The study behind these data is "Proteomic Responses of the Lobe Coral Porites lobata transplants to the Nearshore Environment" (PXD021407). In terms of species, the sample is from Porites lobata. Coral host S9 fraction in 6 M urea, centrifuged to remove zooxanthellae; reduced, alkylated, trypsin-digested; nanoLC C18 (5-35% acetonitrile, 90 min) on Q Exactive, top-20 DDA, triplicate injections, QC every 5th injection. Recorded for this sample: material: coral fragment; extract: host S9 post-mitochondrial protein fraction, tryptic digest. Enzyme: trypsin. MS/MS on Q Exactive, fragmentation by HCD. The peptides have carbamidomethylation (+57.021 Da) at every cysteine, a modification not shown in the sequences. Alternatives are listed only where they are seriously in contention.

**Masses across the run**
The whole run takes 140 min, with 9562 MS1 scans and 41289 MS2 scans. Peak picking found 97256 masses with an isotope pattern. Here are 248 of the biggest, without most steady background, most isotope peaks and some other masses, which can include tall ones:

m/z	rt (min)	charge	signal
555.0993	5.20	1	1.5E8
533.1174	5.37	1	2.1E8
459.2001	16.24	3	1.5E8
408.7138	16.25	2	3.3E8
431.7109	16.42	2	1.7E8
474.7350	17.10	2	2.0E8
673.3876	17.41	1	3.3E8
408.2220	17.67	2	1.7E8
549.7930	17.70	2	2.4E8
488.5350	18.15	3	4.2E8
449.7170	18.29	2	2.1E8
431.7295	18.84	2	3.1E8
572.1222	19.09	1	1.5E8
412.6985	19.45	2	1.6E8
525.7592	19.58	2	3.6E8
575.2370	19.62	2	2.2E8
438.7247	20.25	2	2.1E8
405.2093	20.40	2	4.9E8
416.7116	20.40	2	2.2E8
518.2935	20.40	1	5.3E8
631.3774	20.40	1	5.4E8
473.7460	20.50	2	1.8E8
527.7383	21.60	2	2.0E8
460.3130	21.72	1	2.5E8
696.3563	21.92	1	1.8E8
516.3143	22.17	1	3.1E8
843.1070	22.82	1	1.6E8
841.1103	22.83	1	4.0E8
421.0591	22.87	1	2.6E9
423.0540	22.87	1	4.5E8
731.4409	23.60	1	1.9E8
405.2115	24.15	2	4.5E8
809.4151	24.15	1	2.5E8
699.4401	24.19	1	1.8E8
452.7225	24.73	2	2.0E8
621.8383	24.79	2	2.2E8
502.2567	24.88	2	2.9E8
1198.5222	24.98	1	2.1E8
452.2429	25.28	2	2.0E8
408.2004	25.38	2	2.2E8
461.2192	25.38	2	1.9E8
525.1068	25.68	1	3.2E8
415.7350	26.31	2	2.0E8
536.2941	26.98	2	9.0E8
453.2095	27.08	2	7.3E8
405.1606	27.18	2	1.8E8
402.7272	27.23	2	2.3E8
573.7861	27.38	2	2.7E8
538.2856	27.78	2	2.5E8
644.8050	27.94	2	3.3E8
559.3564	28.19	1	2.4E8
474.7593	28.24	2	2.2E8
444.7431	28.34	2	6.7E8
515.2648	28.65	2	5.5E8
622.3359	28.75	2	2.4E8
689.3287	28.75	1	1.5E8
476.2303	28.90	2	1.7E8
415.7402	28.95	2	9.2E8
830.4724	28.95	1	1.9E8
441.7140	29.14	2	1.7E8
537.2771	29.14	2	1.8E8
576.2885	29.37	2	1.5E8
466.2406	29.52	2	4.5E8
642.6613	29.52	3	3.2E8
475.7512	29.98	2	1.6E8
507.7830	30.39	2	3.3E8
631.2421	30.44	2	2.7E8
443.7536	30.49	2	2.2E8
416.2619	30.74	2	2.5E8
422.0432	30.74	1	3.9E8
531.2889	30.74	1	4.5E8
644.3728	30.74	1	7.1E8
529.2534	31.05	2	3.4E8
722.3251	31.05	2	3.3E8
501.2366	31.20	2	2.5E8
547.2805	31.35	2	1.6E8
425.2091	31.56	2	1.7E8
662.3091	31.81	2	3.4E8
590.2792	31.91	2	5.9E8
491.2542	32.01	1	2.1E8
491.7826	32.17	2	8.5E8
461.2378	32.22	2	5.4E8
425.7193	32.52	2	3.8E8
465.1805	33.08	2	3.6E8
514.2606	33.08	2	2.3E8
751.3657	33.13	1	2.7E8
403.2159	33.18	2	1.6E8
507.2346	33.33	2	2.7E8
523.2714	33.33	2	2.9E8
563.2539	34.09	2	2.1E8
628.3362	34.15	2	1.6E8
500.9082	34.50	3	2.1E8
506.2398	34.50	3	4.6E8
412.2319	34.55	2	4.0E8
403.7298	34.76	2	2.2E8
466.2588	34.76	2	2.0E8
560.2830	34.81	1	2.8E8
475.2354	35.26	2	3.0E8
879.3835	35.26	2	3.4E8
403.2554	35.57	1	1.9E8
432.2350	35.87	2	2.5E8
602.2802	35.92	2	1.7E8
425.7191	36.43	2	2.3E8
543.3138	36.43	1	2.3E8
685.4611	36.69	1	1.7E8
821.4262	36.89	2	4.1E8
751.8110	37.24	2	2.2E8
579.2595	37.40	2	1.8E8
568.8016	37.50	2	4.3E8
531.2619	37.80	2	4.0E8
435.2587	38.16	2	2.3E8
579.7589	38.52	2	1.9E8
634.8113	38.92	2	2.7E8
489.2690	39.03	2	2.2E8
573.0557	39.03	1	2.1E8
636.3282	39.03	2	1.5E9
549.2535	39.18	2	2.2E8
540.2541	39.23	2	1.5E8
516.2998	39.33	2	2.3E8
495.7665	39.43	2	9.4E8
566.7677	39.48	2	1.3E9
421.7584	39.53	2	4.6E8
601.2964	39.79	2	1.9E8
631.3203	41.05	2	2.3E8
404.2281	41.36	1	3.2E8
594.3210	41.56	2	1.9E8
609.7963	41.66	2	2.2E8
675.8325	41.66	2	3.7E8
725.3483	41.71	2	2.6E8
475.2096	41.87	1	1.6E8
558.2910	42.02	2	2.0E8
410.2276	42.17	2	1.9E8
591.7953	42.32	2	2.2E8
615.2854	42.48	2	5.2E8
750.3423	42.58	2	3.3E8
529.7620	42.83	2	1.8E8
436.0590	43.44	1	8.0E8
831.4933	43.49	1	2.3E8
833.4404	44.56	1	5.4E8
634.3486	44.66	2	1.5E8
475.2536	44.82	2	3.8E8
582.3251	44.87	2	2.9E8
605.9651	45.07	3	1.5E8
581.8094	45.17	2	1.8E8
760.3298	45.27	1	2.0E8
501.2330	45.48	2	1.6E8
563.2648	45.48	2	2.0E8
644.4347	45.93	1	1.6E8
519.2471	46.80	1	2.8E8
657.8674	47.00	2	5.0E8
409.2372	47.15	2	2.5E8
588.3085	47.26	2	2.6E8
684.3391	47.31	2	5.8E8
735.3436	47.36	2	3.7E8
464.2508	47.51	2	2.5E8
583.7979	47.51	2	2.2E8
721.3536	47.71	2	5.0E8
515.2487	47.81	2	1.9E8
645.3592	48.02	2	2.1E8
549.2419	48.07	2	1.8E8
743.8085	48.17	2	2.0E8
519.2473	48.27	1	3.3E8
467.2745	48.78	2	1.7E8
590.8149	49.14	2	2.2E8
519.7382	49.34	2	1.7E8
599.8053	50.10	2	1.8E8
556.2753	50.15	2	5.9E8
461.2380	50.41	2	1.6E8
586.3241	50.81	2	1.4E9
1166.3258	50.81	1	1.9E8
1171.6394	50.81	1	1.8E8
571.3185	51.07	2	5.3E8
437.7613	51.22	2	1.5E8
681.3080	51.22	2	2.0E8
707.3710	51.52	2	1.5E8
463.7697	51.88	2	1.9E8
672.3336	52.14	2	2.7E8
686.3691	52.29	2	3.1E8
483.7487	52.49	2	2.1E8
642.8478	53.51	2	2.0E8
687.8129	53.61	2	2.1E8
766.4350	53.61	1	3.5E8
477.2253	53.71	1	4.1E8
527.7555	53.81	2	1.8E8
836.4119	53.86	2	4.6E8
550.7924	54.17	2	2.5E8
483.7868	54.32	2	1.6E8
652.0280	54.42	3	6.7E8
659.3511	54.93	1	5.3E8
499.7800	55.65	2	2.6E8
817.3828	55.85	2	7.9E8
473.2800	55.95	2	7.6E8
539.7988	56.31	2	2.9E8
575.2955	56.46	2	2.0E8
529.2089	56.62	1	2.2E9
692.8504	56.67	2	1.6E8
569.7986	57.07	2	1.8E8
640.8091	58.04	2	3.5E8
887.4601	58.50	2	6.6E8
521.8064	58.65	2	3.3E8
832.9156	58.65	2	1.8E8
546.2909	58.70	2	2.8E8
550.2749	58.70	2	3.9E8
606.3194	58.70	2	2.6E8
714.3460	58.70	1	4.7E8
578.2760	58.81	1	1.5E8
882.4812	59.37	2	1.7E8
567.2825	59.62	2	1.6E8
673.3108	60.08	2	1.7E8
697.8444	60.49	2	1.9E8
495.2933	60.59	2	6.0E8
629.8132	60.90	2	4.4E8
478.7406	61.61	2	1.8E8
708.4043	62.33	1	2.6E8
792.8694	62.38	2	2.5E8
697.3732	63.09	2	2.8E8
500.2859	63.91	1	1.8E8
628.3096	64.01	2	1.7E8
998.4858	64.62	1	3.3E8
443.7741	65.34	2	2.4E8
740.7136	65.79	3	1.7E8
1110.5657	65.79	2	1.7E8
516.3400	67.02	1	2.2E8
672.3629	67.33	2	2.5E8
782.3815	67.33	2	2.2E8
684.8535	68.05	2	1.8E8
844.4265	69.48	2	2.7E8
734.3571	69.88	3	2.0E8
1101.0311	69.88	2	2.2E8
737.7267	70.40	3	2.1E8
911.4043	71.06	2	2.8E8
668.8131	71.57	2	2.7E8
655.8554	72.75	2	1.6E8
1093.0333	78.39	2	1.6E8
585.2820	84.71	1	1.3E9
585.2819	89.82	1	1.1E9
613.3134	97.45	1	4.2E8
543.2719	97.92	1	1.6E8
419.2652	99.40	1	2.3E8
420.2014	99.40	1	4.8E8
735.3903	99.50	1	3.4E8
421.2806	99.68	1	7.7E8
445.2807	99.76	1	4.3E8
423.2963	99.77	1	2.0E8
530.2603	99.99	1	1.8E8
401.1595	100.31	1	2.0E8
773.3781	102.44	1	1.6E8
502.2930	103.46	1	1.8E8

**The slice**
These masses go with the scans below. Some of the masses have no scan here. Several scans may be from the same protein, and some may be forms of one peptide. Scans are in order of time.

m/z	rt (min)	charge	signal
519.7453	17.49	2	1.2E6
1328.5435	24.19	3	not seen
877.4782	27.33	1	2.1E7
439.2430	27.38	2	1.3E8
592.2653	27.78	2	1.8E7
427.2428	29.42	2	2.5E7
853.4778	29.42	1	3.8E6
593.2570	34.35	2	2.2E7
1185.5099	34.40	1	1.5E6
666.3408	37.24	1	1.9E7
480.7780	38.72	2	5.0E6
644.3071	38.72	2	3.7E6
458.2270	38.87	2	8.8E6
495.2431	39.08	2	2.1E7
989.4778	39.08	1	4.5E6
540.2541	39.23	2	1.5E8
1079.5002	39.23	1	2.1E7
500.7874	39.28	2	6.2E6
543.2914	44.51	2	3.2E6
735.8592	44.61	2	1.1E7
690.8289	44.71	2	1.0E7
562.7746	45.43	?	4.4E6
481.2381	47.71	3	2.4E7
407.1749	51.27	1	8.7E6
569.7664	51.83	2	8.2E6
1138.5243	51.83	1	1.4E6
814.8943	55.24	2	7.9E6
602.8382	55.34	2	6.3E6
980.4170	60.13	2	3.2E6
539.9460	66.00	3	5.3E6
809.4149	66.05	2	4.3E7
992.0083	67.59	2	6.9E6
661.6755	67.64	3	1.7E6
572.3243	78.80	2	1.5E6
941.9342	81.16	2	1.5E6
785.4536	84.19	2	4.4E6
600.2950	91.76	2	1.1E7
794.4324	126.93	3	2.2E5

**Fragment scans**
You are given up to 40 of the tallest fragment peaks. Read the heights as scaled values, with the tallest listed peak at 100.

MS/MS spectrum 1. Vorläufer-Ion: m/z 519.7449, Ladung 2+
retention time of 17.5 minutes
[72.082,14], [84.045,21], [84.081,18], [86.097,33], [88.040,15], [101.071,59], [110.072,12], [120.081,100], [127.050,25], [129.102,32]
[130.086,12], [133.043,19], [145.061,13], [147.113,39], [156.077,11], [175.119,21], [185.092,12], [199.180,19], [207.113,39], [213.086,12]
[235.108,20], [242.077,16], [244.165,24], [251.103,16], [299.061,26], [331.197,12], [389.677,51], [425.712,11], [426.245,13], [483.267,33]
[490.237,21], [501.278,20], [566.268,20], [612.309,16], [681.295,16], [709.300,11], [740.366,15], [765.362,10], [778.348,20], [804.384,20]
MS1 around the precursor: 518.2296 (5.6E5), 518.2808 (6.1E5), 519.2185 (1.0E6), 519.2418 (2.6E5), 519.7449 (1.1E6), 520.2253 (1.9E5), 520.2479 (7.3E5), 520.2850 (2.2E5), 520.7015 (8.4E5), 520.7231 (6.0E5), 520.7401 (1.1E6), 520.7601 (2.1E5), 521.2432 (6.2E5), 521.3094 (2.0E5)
Matches:
#1 FSSNNEAAAK (very low, 30%)
#2 other (medium, 70%)
Identified fragments:
120.081,immonium F
147.113,y1
207.113,a2
129.102,y1-H2O
84.045,immonium E-H2O
235.108,b2
804.384,y8
84.081,immonium K-NH3
130.086,y1-NH3

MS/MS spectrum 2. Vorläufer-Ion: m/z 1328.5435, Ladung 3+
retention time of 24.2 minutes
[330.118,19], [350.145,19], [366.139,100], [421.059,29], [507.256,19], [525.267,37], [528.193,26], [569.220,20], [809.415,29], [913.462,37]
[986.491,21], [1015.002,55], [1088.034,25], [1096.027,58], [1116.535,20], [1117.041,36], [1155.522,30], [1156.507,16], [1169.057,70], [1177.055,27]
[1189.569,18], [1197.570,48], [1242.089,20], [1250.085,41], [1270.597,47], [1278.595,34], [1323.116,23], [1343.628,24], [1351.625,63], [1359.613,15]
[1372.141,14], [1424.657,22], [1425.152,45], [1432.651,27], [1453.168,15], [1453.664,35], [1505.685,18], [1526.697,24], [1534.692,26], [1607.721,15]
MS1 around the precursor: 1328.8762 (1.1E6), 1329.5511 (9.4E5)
Matches: no peptide assigned

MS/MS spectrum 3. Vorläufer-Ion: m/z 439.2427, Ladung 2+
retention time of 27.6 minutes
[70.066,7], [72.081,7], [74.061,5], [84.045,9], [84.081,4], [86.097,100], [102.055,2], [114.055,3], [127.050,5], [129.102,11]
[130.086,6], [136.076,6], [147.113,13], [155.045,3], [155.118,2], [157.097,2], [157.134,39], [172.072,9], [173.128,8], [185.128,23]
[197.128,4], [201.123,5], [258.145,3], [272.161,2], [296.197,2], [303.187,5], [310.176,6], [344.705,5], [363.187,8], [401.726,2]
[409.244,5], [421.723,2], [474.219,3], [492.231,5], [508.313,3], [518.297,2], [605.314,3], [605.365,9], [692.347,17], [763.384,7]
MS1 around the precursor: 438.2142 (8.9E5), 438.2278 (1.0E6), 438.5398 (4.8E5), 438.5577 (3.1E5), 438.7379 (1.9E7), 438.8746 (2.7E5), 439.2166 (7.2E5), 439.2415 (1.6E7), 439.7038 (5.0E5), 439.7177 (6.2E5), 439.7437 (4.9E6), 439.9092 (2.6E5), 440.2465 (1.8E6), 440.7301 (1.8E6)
Matches:
#1 GNTPVVYK (high, 98%)
Identified fragments:
147.113,y1
129.102,y1-H2O
605.365,y5
172.072,b2
70.066,immonium P
72.081,immonium V
136.076,immonium Y
310.176,y2
130.086,y1-NH3
303.187,y5^2+
74.061,immonium T
409.244,y3
344.705,y6-H2O^2+
84.081,immonium K-NH3
155.045,b2-NH3
508.313,y4
401.726,y7-H2O^2+
296.197,int PVV

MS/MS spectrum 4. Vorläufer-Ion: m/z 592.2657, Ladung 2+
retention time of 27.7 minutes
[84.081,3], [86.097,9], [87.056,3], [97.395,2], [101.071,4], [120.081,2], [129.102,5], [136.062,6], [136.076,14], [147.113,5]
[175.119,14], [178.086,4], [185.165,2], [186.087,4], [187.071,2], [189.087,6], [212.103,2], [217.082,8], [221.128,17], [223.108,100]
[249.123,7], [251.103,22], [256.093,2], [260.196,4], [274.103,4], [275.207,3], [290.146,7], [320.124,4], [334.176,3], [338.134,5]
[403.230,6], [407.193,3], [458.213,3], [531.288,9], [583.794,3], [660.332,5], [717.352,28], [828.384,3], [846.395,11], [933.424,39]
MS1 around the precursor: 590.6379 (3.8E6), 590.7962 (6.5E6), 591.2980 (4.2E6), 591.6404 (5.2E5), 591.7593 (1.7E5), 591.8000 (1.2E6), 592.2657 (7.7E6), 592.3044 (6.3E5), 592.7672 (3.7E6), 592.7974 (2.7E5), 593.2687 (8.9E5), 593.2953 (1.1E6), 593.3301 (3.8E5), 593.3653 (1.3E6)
Matches:
#1 SYSEGEQIDR (high, 99%)
Identified fragments:
223.108,a2
933.424,y8
717.352,y6
251.103,b2
136.076,immonium Y
175.119,y1
846.395,y7
86.097,immonium L/I
531.288,y4
217.082,int SE
290.146,y2
189.087,int SE-CO
403.230,y3
660.332,y5
338.134,b3
320.124,b3-H2O
274.103,int SEG
101.071,immonium Q
458.213,y8-H2O^2+
828.384,y7-H2O
256.093,int SEG-H2O
187.071,int EG

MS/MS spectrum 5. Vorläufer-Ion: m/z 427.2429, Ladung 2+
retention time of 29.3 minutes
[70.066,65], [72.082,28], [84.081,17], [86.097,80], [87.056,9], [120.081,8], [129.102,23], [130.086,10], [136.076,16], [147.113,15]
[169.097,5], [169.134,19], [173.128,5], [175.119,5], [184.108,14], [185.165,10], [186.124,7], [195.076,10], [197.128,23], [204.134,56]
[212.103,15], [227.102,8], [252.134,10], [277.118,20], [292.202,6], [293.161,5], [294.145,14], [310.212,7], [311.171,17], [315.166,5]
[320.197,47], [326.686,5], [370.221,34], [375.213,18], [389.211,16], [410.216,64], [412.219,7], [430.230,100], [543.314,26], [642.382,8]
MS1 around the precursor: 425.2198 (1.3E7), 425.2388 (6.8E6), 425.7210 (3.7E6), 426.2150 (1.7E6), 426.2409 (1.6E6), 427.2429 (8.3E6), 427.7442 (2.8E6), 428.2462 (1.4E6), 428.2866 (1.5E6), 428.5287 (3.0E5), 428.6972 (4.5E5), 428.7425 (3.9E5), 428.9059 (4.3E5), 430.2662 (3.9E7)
Matches:
#1 NPVIPEGK (high, 99%)
Identified fragments:
430.230,y4
86.097,immonium L/I
70.066,immonium P
204.134,y2
370.221,y7^2+
72.082,immonium V
543.314,y5
197.128,int PV
129.102,y1-H2O
169.134,int PV-CO
84.081,immonium K-NH3
311.171,b3
212.103,b2
147.113,y1
294.145,b3-NH3
184.108,a2
195.076,b2-NH3
130.086,y1-NH3
87.056,a1
227.102,int PE
642.382,y6
186.124,y2-H2O
310.212,int PVI
412.219,y4-H2O
293.161,b3-H2O
315.166,y3-H2O

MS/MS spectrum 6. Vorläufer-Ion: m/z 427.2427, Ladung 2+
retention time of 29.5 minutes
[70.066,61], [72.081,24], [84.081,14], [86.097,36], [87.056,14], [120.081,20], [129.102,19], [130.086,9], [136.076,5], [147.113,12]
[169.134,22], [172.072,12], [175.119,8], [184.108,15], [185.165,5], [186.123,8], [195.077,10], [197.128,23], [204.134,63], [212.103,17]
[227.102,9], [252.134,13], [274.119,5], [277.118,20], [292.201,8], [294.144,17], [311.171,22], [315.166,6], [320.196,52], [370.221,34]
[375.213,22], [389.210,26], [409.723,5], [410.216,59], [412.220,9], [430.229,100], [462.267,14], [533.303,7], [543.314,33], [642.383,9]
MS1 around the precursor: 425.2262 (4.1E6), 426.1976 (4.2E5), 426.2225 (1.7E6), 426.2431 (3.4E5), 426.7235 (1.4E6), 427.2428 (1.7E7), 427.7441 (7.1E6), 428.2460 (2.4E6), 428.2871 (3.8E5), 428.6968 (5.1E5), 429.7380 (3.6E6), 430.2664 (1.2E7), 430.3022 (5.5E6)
Same precursor as scan 5 and at about the same time. Shared peaks include that scan's b2, b3, y1, y2, y4, y5, y6 and y7^2+.
Matches:
#1 NPVIPEGK (high, 99%)
Identified fragments:
430.229,y4
204.134,y2
70.066,immonium P
86.097,immonium L/I
370.221,y7^2+
543.314,y5
72.081,immonium V
197.128,int PV
311.171,b3
169.134,int PV-CO
129.102,y1-H2O
212.103,b2
294.144,b3-NH3
184.108,a2
84.081,immonium K-NH3
87.056,a1
147.113,y1
195.077,b2-NH3
130.086,y1-NH3
227.102,int PE
642.383,y6
412.220,y4-H2O
186.123,y2-H2O
315.166,y3-H2O

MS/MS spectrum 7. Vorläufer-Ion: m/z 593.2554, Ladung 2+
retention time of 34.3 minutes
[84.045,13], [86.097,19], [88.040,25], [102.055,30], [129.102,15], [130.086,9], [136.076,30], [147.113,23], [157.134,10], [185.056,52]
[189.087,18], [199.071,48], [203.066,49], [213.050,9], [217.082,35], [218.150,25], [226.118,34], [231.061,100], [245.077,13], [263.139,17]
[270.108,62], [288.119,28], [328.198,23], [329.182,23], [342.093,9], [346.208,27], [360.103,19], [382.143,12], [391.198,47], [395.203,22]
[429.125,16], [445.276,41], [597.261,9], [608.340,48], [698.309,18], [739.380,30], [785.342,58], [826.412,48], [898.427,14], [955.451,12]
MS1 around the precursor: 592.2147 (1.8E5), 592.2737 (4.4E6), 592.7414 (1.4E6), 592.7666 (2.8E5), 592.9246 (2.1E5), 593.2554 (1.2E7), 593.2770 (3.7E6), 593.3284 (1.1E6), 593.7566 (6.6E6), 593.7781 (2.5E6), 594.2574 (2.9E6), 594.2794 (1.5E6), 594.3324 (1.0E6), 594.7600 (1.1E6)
Matches:
#1 DDESMYVQAK (fairly high, 90%)
Identified fragments:
231.061,b2
203.066,a2
608.340,y5
826.412,y7
391.198,int YVQ
445.276,y4
136.076,immonium Y
102.055,immonium E
739.380,y6
346.208,y3
218.150,y2
88.040,a1
328.198,y3-H2O
329.182,y3-NH3
147.113,y1
360.103,b3
263.139,int YV
429.125,b4-H2O
129.102,y1-H2O
245.077,int DE
84.045,immonium E-H2O
382.143,int SMY
955.451,y8
342.093,b3-H2O
130.086,y1-NH3
213.050,b2-H2O
Apparently also in the isolation window: DTALSTSDYGR, 2+, precursor 593.27. Ions: b2 217.082, b3 288.119, y3 395.203, y5 597.261, y6 698.309, y7 785.342, y8 898.427

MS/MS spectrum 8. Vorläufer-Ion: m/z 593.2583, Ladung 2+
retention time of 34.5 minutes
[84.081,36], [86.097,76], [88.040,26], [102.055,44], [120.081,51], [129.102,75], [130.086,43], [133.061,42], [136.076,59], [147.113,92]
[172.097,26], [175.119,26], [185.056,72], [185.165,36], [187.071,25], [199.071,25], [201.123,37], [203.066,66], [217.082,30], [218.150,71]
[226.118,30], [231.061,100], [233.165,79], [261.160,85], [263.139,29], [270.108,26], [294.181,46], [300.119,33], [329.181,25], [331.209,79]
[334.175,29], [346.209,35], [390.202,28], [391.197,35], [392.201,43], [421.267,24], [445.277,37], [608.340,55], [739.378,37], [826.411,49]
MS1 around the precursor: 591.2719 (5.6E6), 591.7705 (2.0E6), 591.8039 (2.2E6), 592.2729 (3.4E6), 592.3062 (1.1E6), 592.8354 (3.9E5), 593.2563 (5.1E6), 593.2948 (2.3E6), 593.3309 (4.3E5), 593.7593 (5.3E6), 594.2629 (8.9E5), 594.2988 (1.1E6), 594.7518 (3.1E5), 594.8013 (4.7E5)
The same precursor as scan 7 and at about the same time. Recurring here: that scan's b2, y1, y2, y3, y4, y5, y6 and y7.
Matches:
#1 DDESMYVQAK (high, 99%)
Identified fragments:
231.061,b2
147.113,y1
129.102,y1-H2O
218.150,y2
203.066,a2
136.076,immonium Y
608.340,y5
826.411,y7
102.055,immonium E
130.086,y1-NH3
445.277,y4
739.378,y6
201.123,y2-NH3
84.081,immonium K-NH3
391.197,int YVQ
346.209,y3
88.040,a1
329.181,y3-NH3

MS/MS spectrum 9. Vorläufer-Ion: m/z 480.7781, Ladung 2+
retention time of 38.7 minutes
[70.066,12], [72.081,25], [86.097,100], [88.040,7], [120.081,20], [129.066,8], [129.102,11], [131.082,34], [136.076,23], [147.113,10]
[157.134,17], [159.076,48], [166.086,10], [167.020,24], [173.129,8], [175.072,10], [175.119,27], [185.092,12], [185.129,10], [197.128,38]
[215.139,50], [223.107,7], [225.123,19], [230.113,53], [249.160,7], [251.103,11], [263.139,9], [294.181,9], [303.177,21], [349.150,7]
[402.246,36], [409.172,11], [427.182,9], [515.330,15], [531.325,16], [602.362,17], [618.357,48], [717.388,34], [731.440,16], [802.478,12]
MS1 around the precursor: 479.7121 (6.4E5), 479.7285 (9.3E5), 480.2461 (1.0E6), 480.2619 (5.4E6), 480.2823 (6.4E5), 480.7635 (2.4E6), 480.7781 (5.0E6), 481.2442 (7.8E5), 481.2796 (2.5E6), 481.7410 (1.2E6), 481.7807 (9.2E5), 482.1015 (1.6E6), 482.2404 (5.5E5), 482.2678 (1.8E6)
Matches:
#1 SAALSSGVLR (high, 99%)
Identified fragments:
86.097,immonium L/I
230.113,b3
159.076,b2
618.357,y6
131.082,a2
175.119,y1
72.081,immonium V
157.134,int AL-CO
531.325,y5
731.440,y7
802.478,y8
175.072,int SS
185.129,int AL

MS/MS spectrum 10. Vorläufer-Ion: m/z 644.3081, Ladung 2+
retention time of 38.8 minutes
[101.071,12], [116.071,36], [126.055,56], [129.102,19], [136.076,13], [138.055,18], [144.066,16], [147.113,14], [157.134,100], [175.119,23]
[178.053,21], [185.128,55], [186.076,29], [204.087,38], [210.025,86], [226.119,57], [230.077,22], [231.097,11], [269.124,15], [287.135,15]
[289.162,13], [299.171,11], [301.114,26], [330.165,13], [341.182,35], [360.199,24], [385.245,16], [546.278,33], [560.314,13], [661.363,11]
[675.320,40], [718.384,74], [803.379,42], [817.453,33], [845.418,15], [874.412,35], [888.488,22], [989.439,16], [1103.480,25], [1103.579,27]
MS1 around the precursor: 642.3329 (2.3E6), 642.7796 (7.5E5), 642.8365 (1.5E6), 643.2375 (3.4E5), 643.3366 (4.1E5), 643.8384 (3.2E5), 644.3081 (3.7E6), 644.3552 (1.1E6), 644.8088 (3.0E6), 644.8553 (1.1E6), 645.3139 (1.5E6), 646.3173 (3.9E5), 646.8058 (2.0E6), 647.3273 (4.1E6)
Matches:
#1 LANDAQEWANR (high, 99%)
Identified fragments:
157.134,a2
185.128,b2
803.379,y6
675.320,y5
874.412,y7
546.278,y4
301.114,int AND
1103.480,y9
360.199,y3
175.119,y1
989.439,y8
289.162,y2
101.071,immonium Q
299.171,b3

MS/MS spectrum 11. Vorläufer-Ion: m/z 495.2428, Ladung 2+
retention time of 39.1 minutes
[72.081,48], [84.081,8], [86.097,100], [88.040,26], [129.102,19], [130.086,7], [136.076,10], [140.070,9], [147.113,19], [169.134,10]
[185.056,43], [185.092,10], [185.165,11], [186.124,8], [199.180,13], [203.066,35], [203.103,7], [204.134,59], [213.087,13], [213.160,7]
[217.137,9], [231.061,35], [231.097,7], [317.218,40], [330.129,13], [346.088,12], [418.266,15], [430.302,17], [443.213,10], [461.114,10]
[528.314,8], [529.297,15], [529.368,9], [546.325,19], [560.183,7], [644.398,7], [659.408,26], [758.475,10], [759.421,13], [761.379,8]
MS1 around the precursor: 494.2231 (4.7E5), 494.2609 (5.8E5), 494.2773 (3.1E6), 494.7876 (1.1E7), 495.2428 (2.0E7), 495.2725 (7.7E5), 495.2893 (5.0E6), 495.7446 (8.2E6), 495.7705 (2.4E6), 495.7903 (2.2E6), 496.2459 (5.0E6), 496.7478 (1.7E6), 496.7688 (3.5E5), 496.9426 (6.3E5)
Matches:
#1 DDDDVIIGK (high, 99%)
Identified fragments:
86.097,immonium L/I
204.134,y2
72.081,immonium V
317.218,y3
203.066,a2
231.061,b2
88.040,a1
147.113,y1
129.102,y1-H2O
430.302,y4
759.421,y7
330.129,int DDV
346.088,b3
185.165,int VI-CO
461.114,b4
443.213,int DDVI
529.368,y5
84.081,immonium K-NH3
186.124,y2-H2O
130.086,y1-NH3
560.183,b5
213.160,int VI
644.398,y6

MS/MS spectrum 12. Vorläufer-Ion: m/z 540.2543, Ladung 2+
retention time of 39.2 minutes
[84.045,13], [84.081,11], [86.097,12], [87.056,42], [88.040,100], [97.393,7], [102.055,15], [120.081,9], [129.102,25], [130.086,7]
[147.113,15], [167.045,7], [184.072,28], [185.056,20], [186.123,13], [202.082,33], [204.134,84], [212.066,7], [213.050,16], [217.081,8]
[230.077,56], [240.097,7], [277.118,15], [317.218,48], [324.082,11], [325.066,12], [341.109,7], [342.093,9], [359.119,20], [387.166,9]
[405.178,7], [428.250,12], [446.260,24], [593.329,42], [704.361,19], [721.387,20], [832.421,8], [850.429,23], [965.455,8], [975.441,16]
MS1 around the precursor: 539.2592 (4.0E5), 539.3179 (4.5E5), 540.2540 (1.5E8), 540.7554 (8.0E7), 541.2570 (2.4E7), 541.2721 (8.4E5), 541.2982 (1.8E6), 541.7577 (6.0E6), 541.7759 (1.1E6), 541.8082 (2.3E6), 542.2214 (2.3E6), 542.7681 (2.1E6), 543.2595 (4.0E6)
Matches:
#1 NDEQFEIGK (high, 99%)
Identified fragments:
88.040,immonium D
204.134,y2
230.077,b2
317.218,y3
593.329,y5
87.056,a1
202.082,a2
129.102,y1-H2O
446.260,y4
850.429,y7
359.119,b3
721.387,y6
704.361,y6-NH3
213.050,b2-NH3
102.055,immonium E
147.113,y1
277.118,int FE
186.123,y2-H2O
84.045,immonium E-H2O
86.097,immonium L/I
428.250,y4-H2O
84.081,immonium K-NH3
342.093,b3-NH3
387.166,int EQF-H2O
120.081,immonium F
832.421,y7-H2O
965.455,y8
341.109,b3-H2O
212.066,b2-H2O
405.178,int EQF
130.086,y1-NH3

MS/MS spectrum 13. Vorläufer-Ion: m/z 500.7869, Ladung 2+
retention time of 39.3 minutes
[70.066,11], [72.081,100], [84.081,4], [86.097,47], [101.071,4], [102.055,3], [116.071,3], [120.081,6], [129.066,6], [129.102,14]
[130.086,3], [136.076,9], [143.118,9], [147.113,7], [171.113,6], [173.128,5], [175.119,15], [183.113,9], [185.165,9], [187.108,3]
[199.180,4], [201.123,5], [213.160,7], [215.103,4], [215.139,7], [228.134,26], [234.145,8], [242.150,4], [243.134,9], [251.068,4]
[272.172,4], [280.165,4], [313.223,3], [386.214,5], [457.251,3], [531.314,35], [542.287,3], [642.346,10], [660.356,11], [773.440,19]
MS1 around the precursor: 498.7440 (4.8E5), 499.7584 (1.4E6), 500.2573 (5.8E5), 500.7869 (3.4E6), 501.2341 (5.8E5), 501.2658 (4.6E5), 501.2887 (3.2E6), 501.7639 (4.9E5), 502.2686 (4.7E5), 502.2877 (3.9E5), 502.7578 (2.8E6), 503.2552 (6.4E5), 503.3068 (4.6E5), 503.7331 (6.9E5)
Matches:
#1 AGVLEPSISK (high, 99%)
Identified fragments:
72.081,immonium V
86.097,immonium L/I
531.314,y5
228.134,b3
773.440,y7
129.102,y1-H2O
660.356,y6
70.066,immonium P
642.346,y6-H2O
185.165,int VL-CO
243.134,int LE
183.113,int SI-H2O
234.145,y2
147.113,y1
215.139,int LE-CO
213.160,int VL
129.066,b2
201.123,int SI
173.128,int SI-CO
101.071,a2
84.081,immonium K-NH3
102.055,immonium E
130.086,y1-NH3

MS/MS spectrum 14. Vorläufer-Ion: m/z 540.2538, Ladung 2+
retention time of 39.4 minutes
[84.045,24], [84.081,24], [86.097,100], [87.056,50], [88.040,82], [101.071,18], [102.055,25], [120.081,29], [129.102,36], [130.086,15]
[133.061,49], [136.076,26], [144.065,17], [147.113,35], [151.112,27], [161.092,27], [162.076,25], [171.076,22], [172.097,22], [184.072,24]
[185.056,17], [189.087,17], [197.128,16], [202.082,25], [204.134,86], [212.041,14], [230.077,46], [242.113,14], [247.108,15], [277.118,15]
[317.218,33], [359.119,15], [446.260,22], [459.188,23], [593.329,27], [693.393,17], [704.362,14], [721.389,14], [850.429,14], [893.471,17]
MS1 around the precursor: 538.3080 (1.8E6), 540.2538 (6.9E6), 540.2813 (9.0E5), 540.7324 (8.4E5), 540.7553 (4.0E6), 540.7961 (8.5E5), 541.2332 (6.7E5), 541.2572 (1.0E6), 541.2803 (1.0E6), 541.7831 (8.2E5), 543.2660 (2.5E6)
Same precursor as scan 12 and at about the same time. Shared peaks include scan 12's b3, y1, y2, y3, y4, y5, y6 and y7.
Matches:
#1 NDEQFEIGK (high, 99%)
Identified fragments:
86.097,immonium L/I
204.134,y2
88.040,immonium D
87.056,a1
230.077,b2
129.102,y1-H2O
147.113,y1
317.218,y3
120.081,immonium F
593.329,y5
102.055,immonium E
202.082,a2
84.045,immonium E-H2O
84.081,immonium K-NH3
446.260,y4
101.071,immonium Q
359.119,b3
130.086,y1-NH3
277.118,int FE
704.362,y6-NH3
721.389,y6
850.429,y7

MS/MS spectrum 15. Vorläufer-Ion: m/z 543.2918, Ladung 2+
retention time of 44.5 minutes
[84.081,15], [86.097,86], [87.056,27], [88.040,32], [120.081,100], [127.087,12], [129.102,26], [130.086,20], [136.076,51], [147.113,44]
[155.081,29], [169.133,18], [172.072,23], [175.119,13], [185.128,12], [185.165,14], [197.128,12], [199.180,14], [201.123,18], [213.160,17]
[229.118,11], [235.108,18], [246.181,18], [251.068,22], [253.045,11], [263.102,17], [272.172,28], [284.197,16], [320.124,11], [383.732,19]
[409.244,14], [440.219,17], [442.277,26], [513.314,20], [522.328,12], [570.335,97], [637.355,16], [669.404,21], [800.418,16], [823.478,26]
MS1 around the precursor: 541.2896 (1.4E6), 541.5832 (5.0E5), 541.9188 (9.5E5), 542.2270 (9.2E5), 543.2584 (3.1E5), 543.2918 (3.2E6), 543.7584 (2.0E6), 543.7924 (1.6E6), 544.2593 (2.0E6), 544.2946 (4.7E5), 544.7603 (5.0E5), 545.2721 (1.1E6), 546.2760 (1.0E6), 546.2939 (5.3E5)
Matches:
#1 FDGPVGAAVPR (high, 99%)
Identified fragments:
120.081,immonium F
570.335,y6
88.040,immonium D
272.172,y2
442.277,y4
823.478,y9
669.404,y7
513.314,y5
383.732,y8^2+
235.108,a2
263.102,b2
175.119,y1
320.124,b3

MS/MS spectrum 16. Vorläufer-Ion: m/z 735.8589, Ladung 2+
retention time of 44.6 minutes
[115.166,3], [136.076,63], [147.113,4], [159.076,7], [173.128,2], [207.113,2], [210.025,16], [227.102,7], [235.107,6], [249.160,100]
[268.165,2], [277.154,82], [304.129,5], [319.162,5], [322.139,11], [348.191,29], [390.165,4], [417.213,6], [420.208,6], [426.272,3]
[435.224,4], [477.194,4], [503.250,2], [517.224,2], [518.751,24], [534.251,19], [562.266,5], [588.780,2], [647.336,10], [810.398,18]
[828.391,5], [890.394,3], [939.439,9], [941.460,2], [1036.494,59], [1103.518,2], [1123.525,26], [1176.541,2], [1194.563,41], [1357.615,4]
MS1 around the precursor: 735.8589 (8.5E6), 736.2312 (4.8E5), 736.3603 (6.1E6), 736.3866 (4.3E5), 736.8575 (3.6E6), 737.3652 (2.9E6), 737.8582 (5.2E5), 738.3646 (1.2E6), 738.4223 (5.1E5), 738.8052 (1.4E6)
Matches: no peptide assigned

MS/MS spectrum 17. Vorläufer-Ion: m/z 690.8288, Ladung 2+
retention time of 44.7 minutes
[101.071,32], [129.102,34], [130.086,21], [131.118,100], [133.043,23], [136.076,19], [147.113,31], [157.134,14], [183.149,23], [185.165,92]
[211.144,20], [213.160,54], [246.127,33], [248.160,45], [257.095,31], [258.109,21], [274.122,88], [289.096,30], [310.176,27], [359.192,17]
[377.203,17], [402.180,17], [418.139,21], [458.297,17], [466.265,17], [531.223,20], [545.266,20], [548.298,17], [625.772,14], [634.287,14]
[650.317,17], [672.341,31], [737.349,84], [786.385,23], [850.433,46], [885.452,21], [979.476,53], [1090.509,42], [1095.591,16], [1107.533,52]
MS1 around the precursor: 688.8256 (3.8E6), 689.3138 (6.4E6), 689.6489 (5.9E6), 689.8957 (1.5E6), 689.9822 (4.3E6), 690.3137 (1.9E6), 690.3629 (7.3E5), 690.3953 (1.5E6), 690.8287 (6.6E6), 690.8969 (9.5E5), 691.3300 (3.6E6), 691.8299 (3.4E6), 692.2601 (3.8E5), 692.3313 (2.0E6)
Matches:
#1 LCQEISCLETK (high, 99%)
Identified fragments:
274.122,b2
737.349,y6
979.476,y8
1107.533,y9
850.433,y7
248.160,y2
1090.509,y9-NH3
129.102,y1-H2O
246.127,a2
101.071,immonium Q
147.113,y1
289.096,int CQ
133.043,immonium C(cam)
418.139,int CQE
130.086,y1-NH3
258.109,int QE
545.266,y9-H2O^2+
531.223,b4
377.203,y3
402.180,b3
650.317,y5
359.192,y3-H2O
634.287,y10^2+
625.772,y10-NH3^2+

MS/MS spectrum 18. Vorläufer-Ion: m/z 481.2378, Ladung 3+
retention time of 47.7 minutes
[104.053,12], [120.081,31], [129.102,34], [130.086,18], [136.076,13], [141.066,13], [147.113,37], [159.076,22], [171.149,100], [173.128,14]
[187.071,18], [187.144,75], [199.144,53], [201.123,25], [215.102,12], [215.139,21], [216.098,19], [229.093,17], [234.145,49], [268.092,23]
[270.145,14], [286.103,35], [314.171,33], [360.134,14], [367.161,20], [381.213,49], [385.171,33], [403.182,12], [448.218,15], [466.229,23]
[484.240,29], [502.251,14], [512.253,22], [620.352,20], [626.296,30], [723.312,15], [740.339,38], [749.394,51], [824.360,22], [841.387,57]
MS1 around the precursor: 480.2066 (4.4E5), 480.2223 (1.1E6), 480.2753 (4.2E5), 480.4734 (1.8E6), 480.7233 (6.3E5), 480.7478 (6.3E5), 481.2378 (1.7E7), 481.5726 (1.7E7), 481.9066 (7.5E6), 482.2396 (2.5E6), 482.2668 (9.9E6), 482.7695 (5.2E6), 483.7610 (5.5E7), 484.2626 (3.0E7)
Matches: not identified

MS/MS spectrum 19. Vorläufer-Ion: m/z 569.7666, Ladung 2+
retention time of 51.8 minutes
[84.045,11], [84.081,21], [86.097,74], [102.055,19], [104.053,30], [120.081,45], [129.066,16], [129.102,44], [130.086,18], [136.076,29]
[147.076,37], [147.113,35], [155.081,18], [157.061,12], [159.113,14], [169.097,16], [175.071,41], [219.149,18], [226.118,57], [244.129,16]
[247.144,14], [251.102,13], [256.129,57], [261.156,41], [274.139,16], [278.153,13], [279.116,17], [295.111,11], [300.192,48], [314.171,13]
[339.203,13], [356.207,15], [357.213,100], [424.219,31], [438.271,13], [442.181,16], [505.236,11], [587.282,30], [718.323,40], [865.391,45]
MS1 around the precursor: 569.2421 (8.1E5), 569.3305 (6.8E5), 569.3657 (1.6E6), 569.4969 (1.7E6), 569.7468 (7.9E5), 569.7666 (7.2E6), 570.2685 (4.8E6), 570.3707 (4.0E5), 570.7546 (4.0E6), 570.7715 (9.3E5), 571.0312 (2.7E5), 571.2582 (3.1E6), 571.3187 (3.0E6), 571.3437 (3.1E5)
Matches:
#1 SSVFMYYNK (high, 99%)
Identified fragments:
256.129,b3-H2O
120.081,immonium F
865.391,y6
129.102,y1-H2O
261.156,y2
175.071,b2
718.323,y5
147.076,a2
147.113,y1
424.219,y3
104.053,immonium M
587.282,y4
136.076,immonium Y
84.081,immonium K-NH3
219.149,int VF-CO
130.086,y1-NH3
279.116,int FM
442.181,int FMY
274.139,b3
244.129,y2-NH3
247.144,int VF
157.061,b2-H2O
295.111,int MY

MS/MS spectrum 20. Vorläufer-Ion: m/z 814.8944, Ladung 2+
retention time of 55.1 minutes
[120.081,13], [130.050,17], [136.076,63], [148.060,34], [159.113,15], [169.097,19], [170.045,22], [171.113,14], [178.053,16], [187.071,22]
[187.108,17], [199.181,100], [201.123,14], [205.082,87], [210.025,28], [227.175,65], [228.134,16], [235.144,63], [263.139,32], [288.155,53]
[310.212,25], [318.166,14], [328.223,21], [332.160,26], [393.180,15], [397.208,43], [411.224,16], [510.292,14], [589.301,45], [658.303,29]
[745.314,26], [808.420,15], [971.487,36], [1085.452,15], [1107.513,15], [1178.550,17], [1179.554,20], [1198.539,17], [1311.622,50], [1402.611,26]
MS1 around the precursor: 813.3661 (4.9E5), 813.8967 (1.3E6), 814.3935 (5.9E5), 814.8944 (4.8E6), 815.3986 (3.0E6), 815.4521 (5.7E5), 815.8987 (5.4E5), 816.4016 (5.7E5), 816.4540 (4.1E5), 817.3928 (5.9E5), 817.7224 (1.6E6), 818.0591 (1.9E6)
Matches:
#1 ILTVEDHYPEGGLGE (high, 99%)
Identified fragments:
199.181,a2
205.082,y2
227.175,b2
136.076,immonium Y
1311.622,b12
971.487,b8
148.060,y1
658.303,y7
1402.611,y13
310.212,b3-H2O
187.071,y2-H2O
328.223,b3
130.050,y1-H2O
228.134,int GGL
808.420,b7
171.113,int GL
201.123,int TV
318.166,y3

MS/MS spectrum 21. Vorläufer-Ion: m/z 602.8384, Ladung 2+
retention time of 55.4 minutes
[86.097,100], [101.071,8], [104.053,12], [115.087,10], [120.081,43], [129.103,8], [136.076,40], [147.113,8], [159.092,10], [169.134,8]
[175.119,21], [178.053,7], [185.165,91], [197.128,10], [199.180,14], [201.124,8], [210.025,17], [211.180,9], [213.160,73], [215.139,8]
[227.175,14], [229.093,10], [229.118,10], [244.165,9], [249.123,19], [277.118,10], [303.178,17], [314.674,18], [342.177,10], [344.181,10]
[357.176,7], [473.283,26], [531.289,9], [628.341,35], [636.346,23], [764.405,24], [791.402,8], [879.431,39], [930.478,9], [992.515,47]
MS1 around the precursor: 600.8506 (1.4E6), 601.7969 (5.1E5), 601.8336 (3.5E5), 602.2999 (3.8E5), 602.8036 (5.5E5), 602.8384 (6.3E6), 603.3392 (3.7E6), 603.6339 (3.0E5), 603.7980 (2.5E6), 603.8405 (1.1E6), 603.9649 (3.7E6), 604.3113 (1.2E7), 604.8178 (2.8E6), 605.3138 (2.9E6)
Matches:
#1 VLLDQYGIGAR (high, 99%)
Identified fragments:
86.097,immonium L/I
185.165,a2
213.160,b2
992.515,y9
136.076,immonium Y
879.431,y8
473.283,y5
764.405,y7
636.346,y6
175.119,y1
303.178,y3
199.180,int LL-CO
227.175,int LL
229.118,int LD
101.071,immonium Q
201.124,int LD-CO
357.176,int LDQ

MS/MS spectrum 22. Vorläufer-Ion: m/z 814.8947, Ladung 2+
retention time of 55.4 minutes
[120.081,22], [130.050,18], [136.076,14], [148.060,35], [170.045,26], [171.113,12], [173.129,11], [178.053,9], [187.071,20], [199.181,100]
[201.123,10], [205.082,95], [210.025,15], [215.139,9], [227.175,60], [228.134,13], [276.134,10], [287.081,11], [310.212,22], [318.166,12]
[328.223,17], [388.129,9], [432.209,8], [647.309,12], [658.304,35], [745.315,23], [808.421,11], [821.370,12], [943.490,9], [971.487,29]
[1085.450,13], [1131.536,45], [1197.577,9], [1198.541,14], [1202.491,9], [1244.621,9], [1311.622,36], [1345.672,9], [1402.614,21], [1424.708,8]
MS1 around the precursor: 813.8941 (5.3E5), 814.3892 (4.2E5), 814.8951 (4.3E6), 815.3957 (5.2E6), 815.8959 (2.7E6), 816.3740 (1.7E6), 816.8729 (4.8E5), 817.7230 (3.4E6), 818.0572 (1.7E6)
The same precursor as scan 20 and at about the same time. Shared peaks include that scan's b7, b8, b12, y1, y2, y3, y7 and y13.
Matches:
#1 ILTVEDHYPEGGLGE (high, 99%)
Identified fragments:
199.181,a2
205.082,y2
227.175,b2
1311.622,b12
658.304,y7
148.060,y1
971.487,b8
310.212,b3-H2O
1402.614,y13
187.071,y2-H2O
130.050,y1-H2O
328.223,b3
136.076,immonium Y
228.134,int GGL
821.370,y8
171.113,int GL
318.166,y3
647.309,b12-H2O^2+
808.421,b7
173.129,int TV-CO
201.123,int TV
1197.577,b10
1202.491,y11
943.490,a8
215.139,int LT
1424.708,b13
432.209,y5

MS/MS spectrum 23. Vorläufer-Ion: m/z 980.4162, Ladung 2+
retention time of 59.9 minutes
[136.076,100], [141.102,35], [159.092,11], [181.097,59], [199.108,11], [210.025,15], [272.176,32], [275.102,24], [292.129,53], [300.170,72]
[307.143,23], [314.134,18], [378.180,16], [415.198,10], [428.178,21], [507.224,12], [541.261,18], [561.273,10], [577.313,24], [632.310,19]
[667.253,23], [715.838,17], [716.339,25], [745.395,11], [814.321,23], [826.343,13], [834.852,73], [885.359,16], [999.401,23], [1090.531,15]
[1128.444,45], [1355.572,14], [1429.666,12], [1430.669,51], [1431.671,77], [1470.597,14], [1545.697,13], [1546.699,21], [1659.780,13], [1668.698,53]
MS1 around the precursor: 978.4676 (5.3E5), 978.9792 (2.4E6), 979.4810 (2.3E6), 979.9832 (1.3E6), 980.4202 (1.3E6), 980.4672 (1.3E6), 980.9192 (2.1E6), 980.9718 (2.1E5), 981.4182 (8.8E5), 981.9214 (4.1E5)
Matches:
#1 YQPTDNIENAFCEACK (high, 99%)
Identified fragments:
136.076,immonium Y
834.852,y14^2+
181.097,int PT-H2O
292.129,b2
1668.698,y14
1128.444,y9
275.102,b2-NH3
999.401,y8
814.321,y6
307.143,y2
667.253,y5
428.178,int PTDN
314.134,int PTD
541.261,int PTDNI
378.180,y3
885.359,y7
1355.572,y11
1470.597,y12
826.343,y14-NH3^2+
507.224,y4
199.108,int PT
Apparently also in the isolation window: IWLDPNETNEIANANSR, 2+, precursor 978.98. Ions: b2 300.170, y5 561.273, y6 632.310, y7 745.395, y13 1429.666

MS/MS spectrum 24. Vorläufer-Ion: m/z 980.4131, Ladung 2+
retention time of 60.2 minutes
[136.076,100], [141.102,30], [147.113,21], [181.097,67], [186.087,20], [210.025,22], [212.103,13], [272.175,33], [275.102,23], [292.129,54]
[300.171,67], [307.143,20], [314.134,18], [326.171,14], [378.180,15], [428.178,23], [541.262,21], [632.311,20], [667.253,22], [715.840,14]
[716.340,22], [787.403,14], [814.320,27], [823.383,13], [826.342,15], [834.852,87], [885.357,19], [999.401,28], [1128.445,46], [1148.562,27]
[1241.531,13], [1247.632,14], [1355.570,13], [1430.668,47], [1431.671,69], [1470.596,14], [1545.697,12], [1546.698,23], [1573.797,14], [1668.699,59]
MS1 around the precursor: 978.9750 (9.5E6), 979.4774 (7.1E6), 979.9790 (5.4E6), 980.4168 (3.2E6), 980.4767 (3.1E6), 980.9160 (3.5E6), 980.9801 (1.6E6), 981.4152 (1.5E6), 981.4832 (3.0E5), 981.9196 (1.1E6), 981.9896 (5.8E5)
Same precursor as scan 23 and at about the same time. The peaks in common include scan 23's y6, y7, y8, y9, y11, y12, y14 and y14^2+.
Matches:
#1 YQPTDNIENAFCEACK (high, 99%)
Identified fragments:
136.076,immonium Y
834.852,y14^2+
1668.699,y14
292.129,b2
1128.445,y9
999.401,y8
814.320,y6
275.102,b2-NH3
428.178,int PTDN
667.253,y5
147.113,y1
541.262,int PTDNI
307.143,y2
186.087,int NA
885.357,y7
314.134,int PTD
378.180,y3
826.342,y14-NH3^2+
1470.596,y12
1355.570,y11
1241.531,y10

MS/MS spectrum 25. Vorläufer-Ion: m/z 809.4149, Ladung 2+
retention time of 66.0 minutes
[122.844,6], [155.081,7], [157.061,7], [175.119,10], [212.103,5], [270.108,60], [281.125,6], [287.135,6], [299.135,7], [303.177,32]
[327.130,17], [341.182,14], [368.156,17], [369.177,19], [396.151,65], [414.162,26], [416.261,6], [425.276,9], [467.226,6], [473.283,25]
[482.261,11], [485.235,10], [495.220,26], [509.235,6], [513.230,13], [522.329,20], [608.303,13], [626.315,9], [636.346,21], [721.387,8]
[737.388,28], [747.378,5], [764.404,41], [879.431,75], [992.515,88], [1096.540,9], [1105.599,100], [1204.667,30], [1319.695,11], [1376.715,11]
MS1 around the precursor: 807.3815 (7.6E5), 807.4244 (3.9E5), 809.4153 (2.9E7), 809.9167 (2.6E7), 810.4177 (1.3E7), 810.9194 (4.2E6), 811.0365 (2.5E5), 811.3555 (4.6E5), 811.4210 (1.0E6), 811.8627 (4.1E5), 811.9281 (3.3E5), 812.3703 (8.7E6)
Against scan 21, this peptide measures about 413.15 Da heavier. Shared peaks include scan 21's y1, y3, y5, y6, y7, y8 and y9. Moved by the same mass: that scan's b2 to 626.315 (b7 here).
Matches:
#1 SGPGDVLLDQYGIGAR (high, 99%)
Identified fragments:
1105.599,y10
992.515,y9
879.431,y8
396.151,b5-H2O
270.108,int PGD
764.404,y7
303.177,y3
1204.667,y11
737.388,y14^2+
414.162,b5
495.220,b6-H2O
473.283,y5
636.346,y6
369.177,int PGDV
327.130,int GPGD
608.303,b7-H2O
513.230,b6
1319.695,y12
1376.715,y13
482.261,int PGDVL
175.119,y1
485.235,a6
626.315,b7
721.387,b8-H2O
155.081,int GP
299.135,b4
416.261,y4
281.125,b4-H2O
747.378,y7-NH3
212.103,int GPG

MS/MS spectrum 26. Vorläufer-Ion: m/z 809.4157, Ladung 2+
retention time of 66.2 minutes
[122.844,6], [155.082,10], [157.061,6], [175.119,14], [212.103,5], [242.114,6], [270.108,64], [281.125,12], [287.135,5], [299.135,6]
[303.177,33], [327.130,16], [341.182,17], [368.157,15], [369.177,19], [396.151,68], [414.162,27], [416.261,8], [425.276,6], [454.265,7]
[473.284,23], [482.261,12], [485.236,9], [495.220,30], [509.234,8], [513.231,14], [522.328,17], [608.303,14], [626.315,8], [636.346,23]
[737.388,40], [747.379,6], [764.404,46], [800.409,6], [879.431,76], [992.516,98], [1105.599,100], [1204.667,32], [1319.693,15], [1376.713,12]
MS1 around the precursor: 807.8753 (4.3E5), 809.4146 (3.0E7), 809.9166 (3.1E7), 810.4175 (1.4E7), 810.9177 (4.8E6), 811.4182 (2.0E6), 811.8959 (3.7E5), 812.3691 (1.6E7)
Same precursor as scan 25 and at about the same time. The peaks in common include scan 25's y7, y8, y9, y10, y11, y12, y13 and y14^2+.
Matches:
#1 SGPGDVLLDQYGIGAR (high, 99%)
Identified fragments:
1105.599,y10
992.516,y9
879.431,y8
396.151,b5-H2O
270.108,int PGD
764.404,y7
737.388,y14^2+
303.177,y3
1204.667,y11
495.220,b6-H2O
414.162,b5
636.346,y6
473.284,y5
369.177,int PGDV
327.130,int GPGD
1319.693,y12
608.303,b7-H2O
175.119,y1
513.231,b6
1376.713,y13
482.261,int PGDVL
281.125,b4-H2O
155.082,int GP
485.236,a6
626.315,b7
416.261,y4
299.135,b4
242.114,b3
747.379,y7-NH3
800.409,p-H2O^2+
212.103,int GPG

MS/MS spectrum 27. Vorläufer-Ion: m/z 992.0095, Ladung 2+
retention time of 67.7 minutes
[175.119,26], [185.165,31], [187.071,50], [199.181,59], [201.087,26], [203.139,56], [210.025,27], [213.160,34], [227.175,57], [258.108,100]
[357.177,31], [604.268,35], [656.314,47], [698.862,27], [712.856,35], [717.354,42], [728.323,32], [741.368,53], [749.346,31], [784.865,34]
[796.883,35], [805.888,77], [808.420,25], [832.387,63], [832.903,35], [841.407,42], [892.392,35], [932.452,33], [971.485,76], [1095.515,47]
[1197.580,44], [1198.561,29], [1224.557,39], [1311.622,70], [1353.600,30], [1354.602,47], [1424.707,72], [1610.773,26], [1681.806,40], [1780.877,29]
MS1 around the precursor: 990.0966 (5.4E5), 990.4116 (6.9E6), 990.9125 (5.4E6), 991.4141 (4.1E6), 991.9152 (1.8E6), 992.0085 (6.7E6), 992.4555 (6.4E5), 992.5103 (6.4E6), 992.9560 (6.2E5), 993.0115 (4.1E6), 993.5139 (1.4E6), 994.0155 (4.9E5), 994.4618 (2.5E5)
Against scan 22, the neutral mass is about 354.23 Da heavier. The peaks in common include scan 22's b2, b7, b8, b10, b12 and b13.
Matches:
#1 ILTVEDHYPEGGLGEAVIA (high, 99%)
Identified fragments:
258.108,int GEA
805.888,b15^2+
971.485,b8
1424.707,b13
1311.622,b12
199.181,a2
227.175,b2
203.139,y2
741.368,b14^2+
187.071,int EG
656.314,b12^2+
1197.580,b10
841.407,b16^2+
1681.806,b16
796.883,b15-H2O^2+
712.856,b13^2+
213.160,int VI
185.165,int VI-CO
357.177,int EGGL
1780.877,b17
201.087,int EA
1610.773,b15
808.420,b7

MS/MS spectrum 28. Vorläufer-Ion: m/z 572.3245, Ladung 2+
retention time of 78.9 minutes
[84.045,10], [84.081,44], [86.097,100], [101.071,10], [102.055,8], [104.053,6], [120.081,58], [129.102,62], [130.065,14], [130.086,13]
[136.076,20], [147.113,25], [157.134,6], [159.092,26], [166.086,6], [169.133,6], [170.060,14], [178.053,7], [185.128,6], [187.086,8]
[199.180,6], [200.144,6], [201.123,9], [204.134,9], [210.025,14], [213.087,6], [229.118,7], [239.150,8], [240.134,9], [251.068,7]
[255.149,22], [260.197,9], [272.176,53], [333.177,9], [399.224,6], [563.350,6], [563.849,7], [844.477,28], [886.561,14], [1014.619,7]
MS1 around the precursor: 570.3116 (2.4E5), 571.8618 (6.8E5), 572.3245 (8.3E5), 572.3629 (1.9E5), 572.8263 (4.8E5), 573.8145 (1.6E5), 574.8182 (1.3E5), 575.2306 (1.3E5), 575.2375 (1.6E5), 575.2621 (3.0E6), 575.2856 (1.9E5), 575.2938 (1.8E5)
Matches:
#1 WIGLDLIEGK (fairly high, 90%)
Identified fragments:
86.097,immonium L/I
129.102,y1-H2O
272.176,a2
84.081,immonium K-NH3
844.477,y8
159.092,immonium W
147.113,y1
130.086,y1-NH3
84.045,immonium E-H2O
204.134,y2
333.177,y3
102.055,immonium E
399.224,int IGLD

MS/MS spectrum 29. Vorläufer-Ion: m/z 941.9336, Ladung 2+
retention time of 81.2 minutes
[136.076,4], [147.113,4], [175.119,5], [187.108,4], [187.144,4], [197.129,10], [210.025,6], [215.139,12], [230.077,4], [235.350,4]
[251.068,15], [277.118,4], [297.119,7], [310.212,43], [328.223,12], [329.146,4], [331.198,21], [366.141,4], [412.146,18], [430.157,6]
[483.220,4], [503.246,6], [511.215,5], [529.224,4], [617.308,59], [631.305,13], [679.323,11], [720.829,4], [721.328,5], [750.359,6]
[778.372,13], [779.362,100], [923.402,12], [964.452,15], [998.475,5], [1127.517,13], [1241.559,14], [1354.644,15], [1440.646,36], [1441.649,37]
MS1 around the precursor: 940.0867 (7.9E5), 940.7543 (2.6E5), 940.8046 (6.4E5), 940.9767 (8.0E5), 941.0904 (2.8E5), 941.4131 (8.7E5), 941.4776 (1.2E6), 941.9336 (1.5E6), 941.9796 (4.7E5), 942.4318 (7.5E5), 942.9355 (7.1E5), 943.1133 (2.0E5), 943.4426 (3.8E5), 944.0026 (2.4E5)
Matches:
#1 EANDVLNYWFGAGDPSK (high, 99%)
Identified fragments:
331.198,y3
412.146,b4-H2O
1354.644,y12
964.452,y9
1241.559,y11
631.305,y7
1127.517,y10
778.372,y8
297.119,b3-H2O
430.157,b4
503.246,y5
511.215,b5-H2O
329.146,int NDV
529.224,b5
147.113,y1
136.076,immonium Y
Apparently also in the isolation window: ITILPSEETFAPMFER, 2+, precursor 940.97. Ions: y1 175.119, b2 215.139, b3 328.223, y5 679.323, y6 750.359, y8 998.475, y12 1440.646

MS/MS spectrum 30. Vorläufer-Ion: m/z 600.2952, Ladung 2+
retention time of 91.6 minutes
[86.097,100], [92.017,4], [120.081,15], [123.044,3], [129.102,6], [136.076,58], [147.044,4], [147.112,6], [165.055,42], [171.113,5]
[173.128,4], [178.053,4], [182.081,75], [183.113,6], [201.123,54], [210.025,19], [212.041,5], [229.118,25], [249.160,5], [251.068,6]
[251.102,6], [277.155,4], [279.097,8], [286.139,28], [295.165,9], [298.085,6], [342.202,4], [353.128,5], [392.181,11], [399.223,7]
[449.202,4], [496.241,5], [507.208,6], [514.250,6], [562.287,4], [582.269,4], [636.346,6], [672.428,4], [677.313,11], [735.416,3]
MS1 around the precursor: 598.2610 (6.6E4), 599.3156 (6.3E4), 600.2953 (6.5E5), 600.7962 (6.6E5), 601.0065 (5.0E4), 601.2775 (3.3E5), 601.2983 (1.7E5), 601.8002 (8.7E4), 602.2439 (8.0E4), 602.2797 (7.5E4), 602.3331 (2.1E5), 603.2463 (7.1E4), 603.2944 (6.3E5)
Matches: no peptide assigned

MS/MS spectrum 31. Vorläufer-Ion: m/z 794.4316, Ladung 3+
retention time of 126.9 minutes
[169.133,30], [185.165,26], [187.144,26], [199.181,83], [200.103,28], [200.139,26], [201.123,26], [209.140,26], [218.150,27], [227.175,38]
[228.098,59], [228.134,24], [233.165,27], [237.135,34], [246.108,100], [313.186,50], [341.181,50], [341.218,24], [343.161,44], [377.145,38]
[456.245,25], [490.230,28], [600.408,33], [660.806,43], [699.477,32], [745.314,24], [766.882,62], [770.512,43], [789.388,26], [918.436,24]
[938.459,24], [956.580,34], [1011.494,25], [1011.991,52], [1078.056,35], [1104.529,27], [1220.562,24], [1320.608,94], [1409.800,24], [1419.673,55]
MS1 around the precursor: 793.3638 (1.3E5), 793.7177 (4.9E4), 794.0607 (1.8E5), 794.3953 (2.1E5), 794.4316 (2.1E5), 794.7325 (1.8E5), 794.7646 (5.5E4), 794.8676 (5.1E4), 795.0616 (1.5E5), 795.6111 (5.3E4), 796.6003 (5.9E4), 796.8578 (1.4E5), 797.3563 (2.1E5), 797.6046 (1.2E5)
Matches:
#1 ILTVEDHYPEGGLGEAVIAVVAK with an M+1 precursor (fairly high, 90%)
Identified fragments:
199.181,a2
770.512,y8
227.175,b2
956.580,y10
600.408,y6
699.477,y7
218.150,y2
201.123,y2-NH3
200.139,y2-H2O
228.134,int GGL
341.218,int AVVA
1409.800,y15

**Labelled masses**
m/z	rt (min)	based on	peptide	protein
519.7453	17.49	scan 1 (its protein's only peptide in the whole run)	FSSNNEAAAK (only a guess)	Dynein light chain (A0ABN8PHA1), if the peptide is right (rests on one peptide)
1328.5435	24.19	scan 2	no label	-
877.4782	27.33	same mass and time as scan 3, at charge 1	GNTPVVYK	Transketolase (A0ABN8REJ6)
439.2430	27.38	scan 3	GNTPVVYK	Transketolase (A0ABN8REJ6)
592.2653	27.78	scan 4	SYSEGEQIDR	VWFC domain-containing protein (A0ABN8NUE2)
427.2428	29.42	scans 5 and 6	NPVIPEGK	VWFC domain-containing protein (A0ABN8NUE2)
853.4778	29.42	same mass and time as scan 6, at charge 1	NPVIPEGK	VWFC domain-containing protein (A0ABN8NUE2)
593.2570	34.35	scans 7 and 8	DDESMYVQAK	Arp2/3 complex 34 kDa subunit (A0ABN8QY17)
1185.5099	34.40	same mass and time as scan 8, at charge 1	DDESMYVQAK	Arp2/3 complex 34 kDa subunit (A0ABN8QY17)
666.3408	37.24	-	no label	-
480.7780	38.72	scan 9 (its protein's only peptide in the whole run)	SAALSSGVLR	VWFA domain-containing protein (A0ABN8NZ79) (rests on one peptide)
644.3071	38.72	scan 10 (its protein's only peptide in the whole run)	LANDAQEWANR	SCP domain-containing protein (A0ABN8NVV4) (rests on one peptide)
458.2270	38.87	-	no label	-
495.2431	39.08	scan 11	DDDDVIIGK	Arp2/3 complex 34 kDa subunit (A0ABN8QY17)
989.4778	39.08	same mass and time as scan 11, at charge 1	DDDDVIIGK	Arp2/3 complex 34 kDa subunit (A0ABN8QY17)
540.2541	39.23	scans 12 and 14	NDEQFEIGK	Transketolase (A0ABN8REJ6)
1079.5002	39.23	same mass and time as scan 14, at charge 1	NDEQFEIGK	Transketolase (A0ABN8REJ6)
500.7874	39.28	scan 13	AGVLEPSISK	T-complex protein 1 subunit alpha (A0ABN8QZX6)
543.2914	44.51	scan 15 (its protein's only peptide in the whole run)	FDGPVGAAVPR	Regucalcin (A0ABN8R4G7) (rests on one peptide)
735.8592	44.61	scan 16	no label	-
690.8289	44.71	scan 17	LCQEISCLETK	VWFC domain-containing protein (A0ABN8NUE2)
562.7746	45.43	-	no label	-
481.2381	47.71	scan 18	no label	-
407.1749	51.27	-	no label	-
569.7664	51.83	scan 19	SSVFMYYNK	VWFC domain-containing protein (A0ABN8NUE2)
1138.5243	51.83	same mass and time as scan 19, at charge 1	SSVFMYYNK	VWFC domain-containing protein (A0ABN8NUE2)
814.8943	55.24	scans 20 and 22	ILTVEDHYPEGGLGE	Transketolase (A0ABN8REJ6)
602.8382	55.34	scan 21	VLLDQYGIGAR	Transketolase (A0ABN8REJ6)
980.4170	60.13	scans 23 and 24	YQPTDNIENAFCEACK	VWFC domain-containing protein (A0ABN8NUE2)
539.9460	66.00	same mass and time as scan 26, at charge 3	SGPGDVLLDQYGIGAR	Transketolase (A0ABN8REJ6)
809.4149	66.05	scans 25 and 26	SGPGDVLLDQYGIGAR	Transketolase (A0ABN8REJ6)
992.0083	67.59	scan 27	ILTVEDHYPEGGLGEAVIA	Transketolase (A0ABN8REJ6)
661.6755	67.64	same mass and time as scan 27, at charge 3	ILTVEDHYPEGGLGEAVIA	Transketolase (A0ABN8REJ6)
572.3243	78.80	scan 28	WIGLDLIEGK	T-complex protein 1 subunit alpha (A0ABN8QZX6)
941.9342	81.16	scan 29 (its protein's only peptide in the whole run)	EANDVLNYWFGAGDPSK	DUF924 domain-containing protein (A0ABN8NPM4) (rests on one peptide)
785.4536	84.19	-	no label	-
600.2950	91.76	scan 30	no label	-
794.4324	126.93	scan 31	ILTVEDHYPEGGLGEAVIAVVAK with an M+1 precursor	Transketolase (A0ABN8REJ6)

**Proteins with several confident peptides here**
- Scans 3, 12, 14, 20, 21, 22, 25, 26, 27 and 31: 7 peptides of Transketolase (PLOB_00019217, A0ABN8REJ6). These scans cover residues 483-499, 564-586 and 603-618 of its 627 residues.
- Scans 4, 5, 6, 17, 19, 23 and 24: 5 peptides of VWFC domain-containing protein (PLOB_00028322, A0ABN8NUE2). These scans cover residues 125-133, 148-173, 248-258 and 261-268 of its 306 residues.
- Scans 7, 8 and 11: 2 peptides of Arp2/3 complex 34 kDa subunit (PLOB_00012255, A0ABN8QY17). These scans cover residues 47-56 and 70-78 of its 96 residues.
- Scans 13 and 28: 2 peptides of T-complex protein 1 subunit alpha (PLOB_00011627, A0ABN8QZX6). These scans cover residues 498-507 and 514-523 of its 565 residues.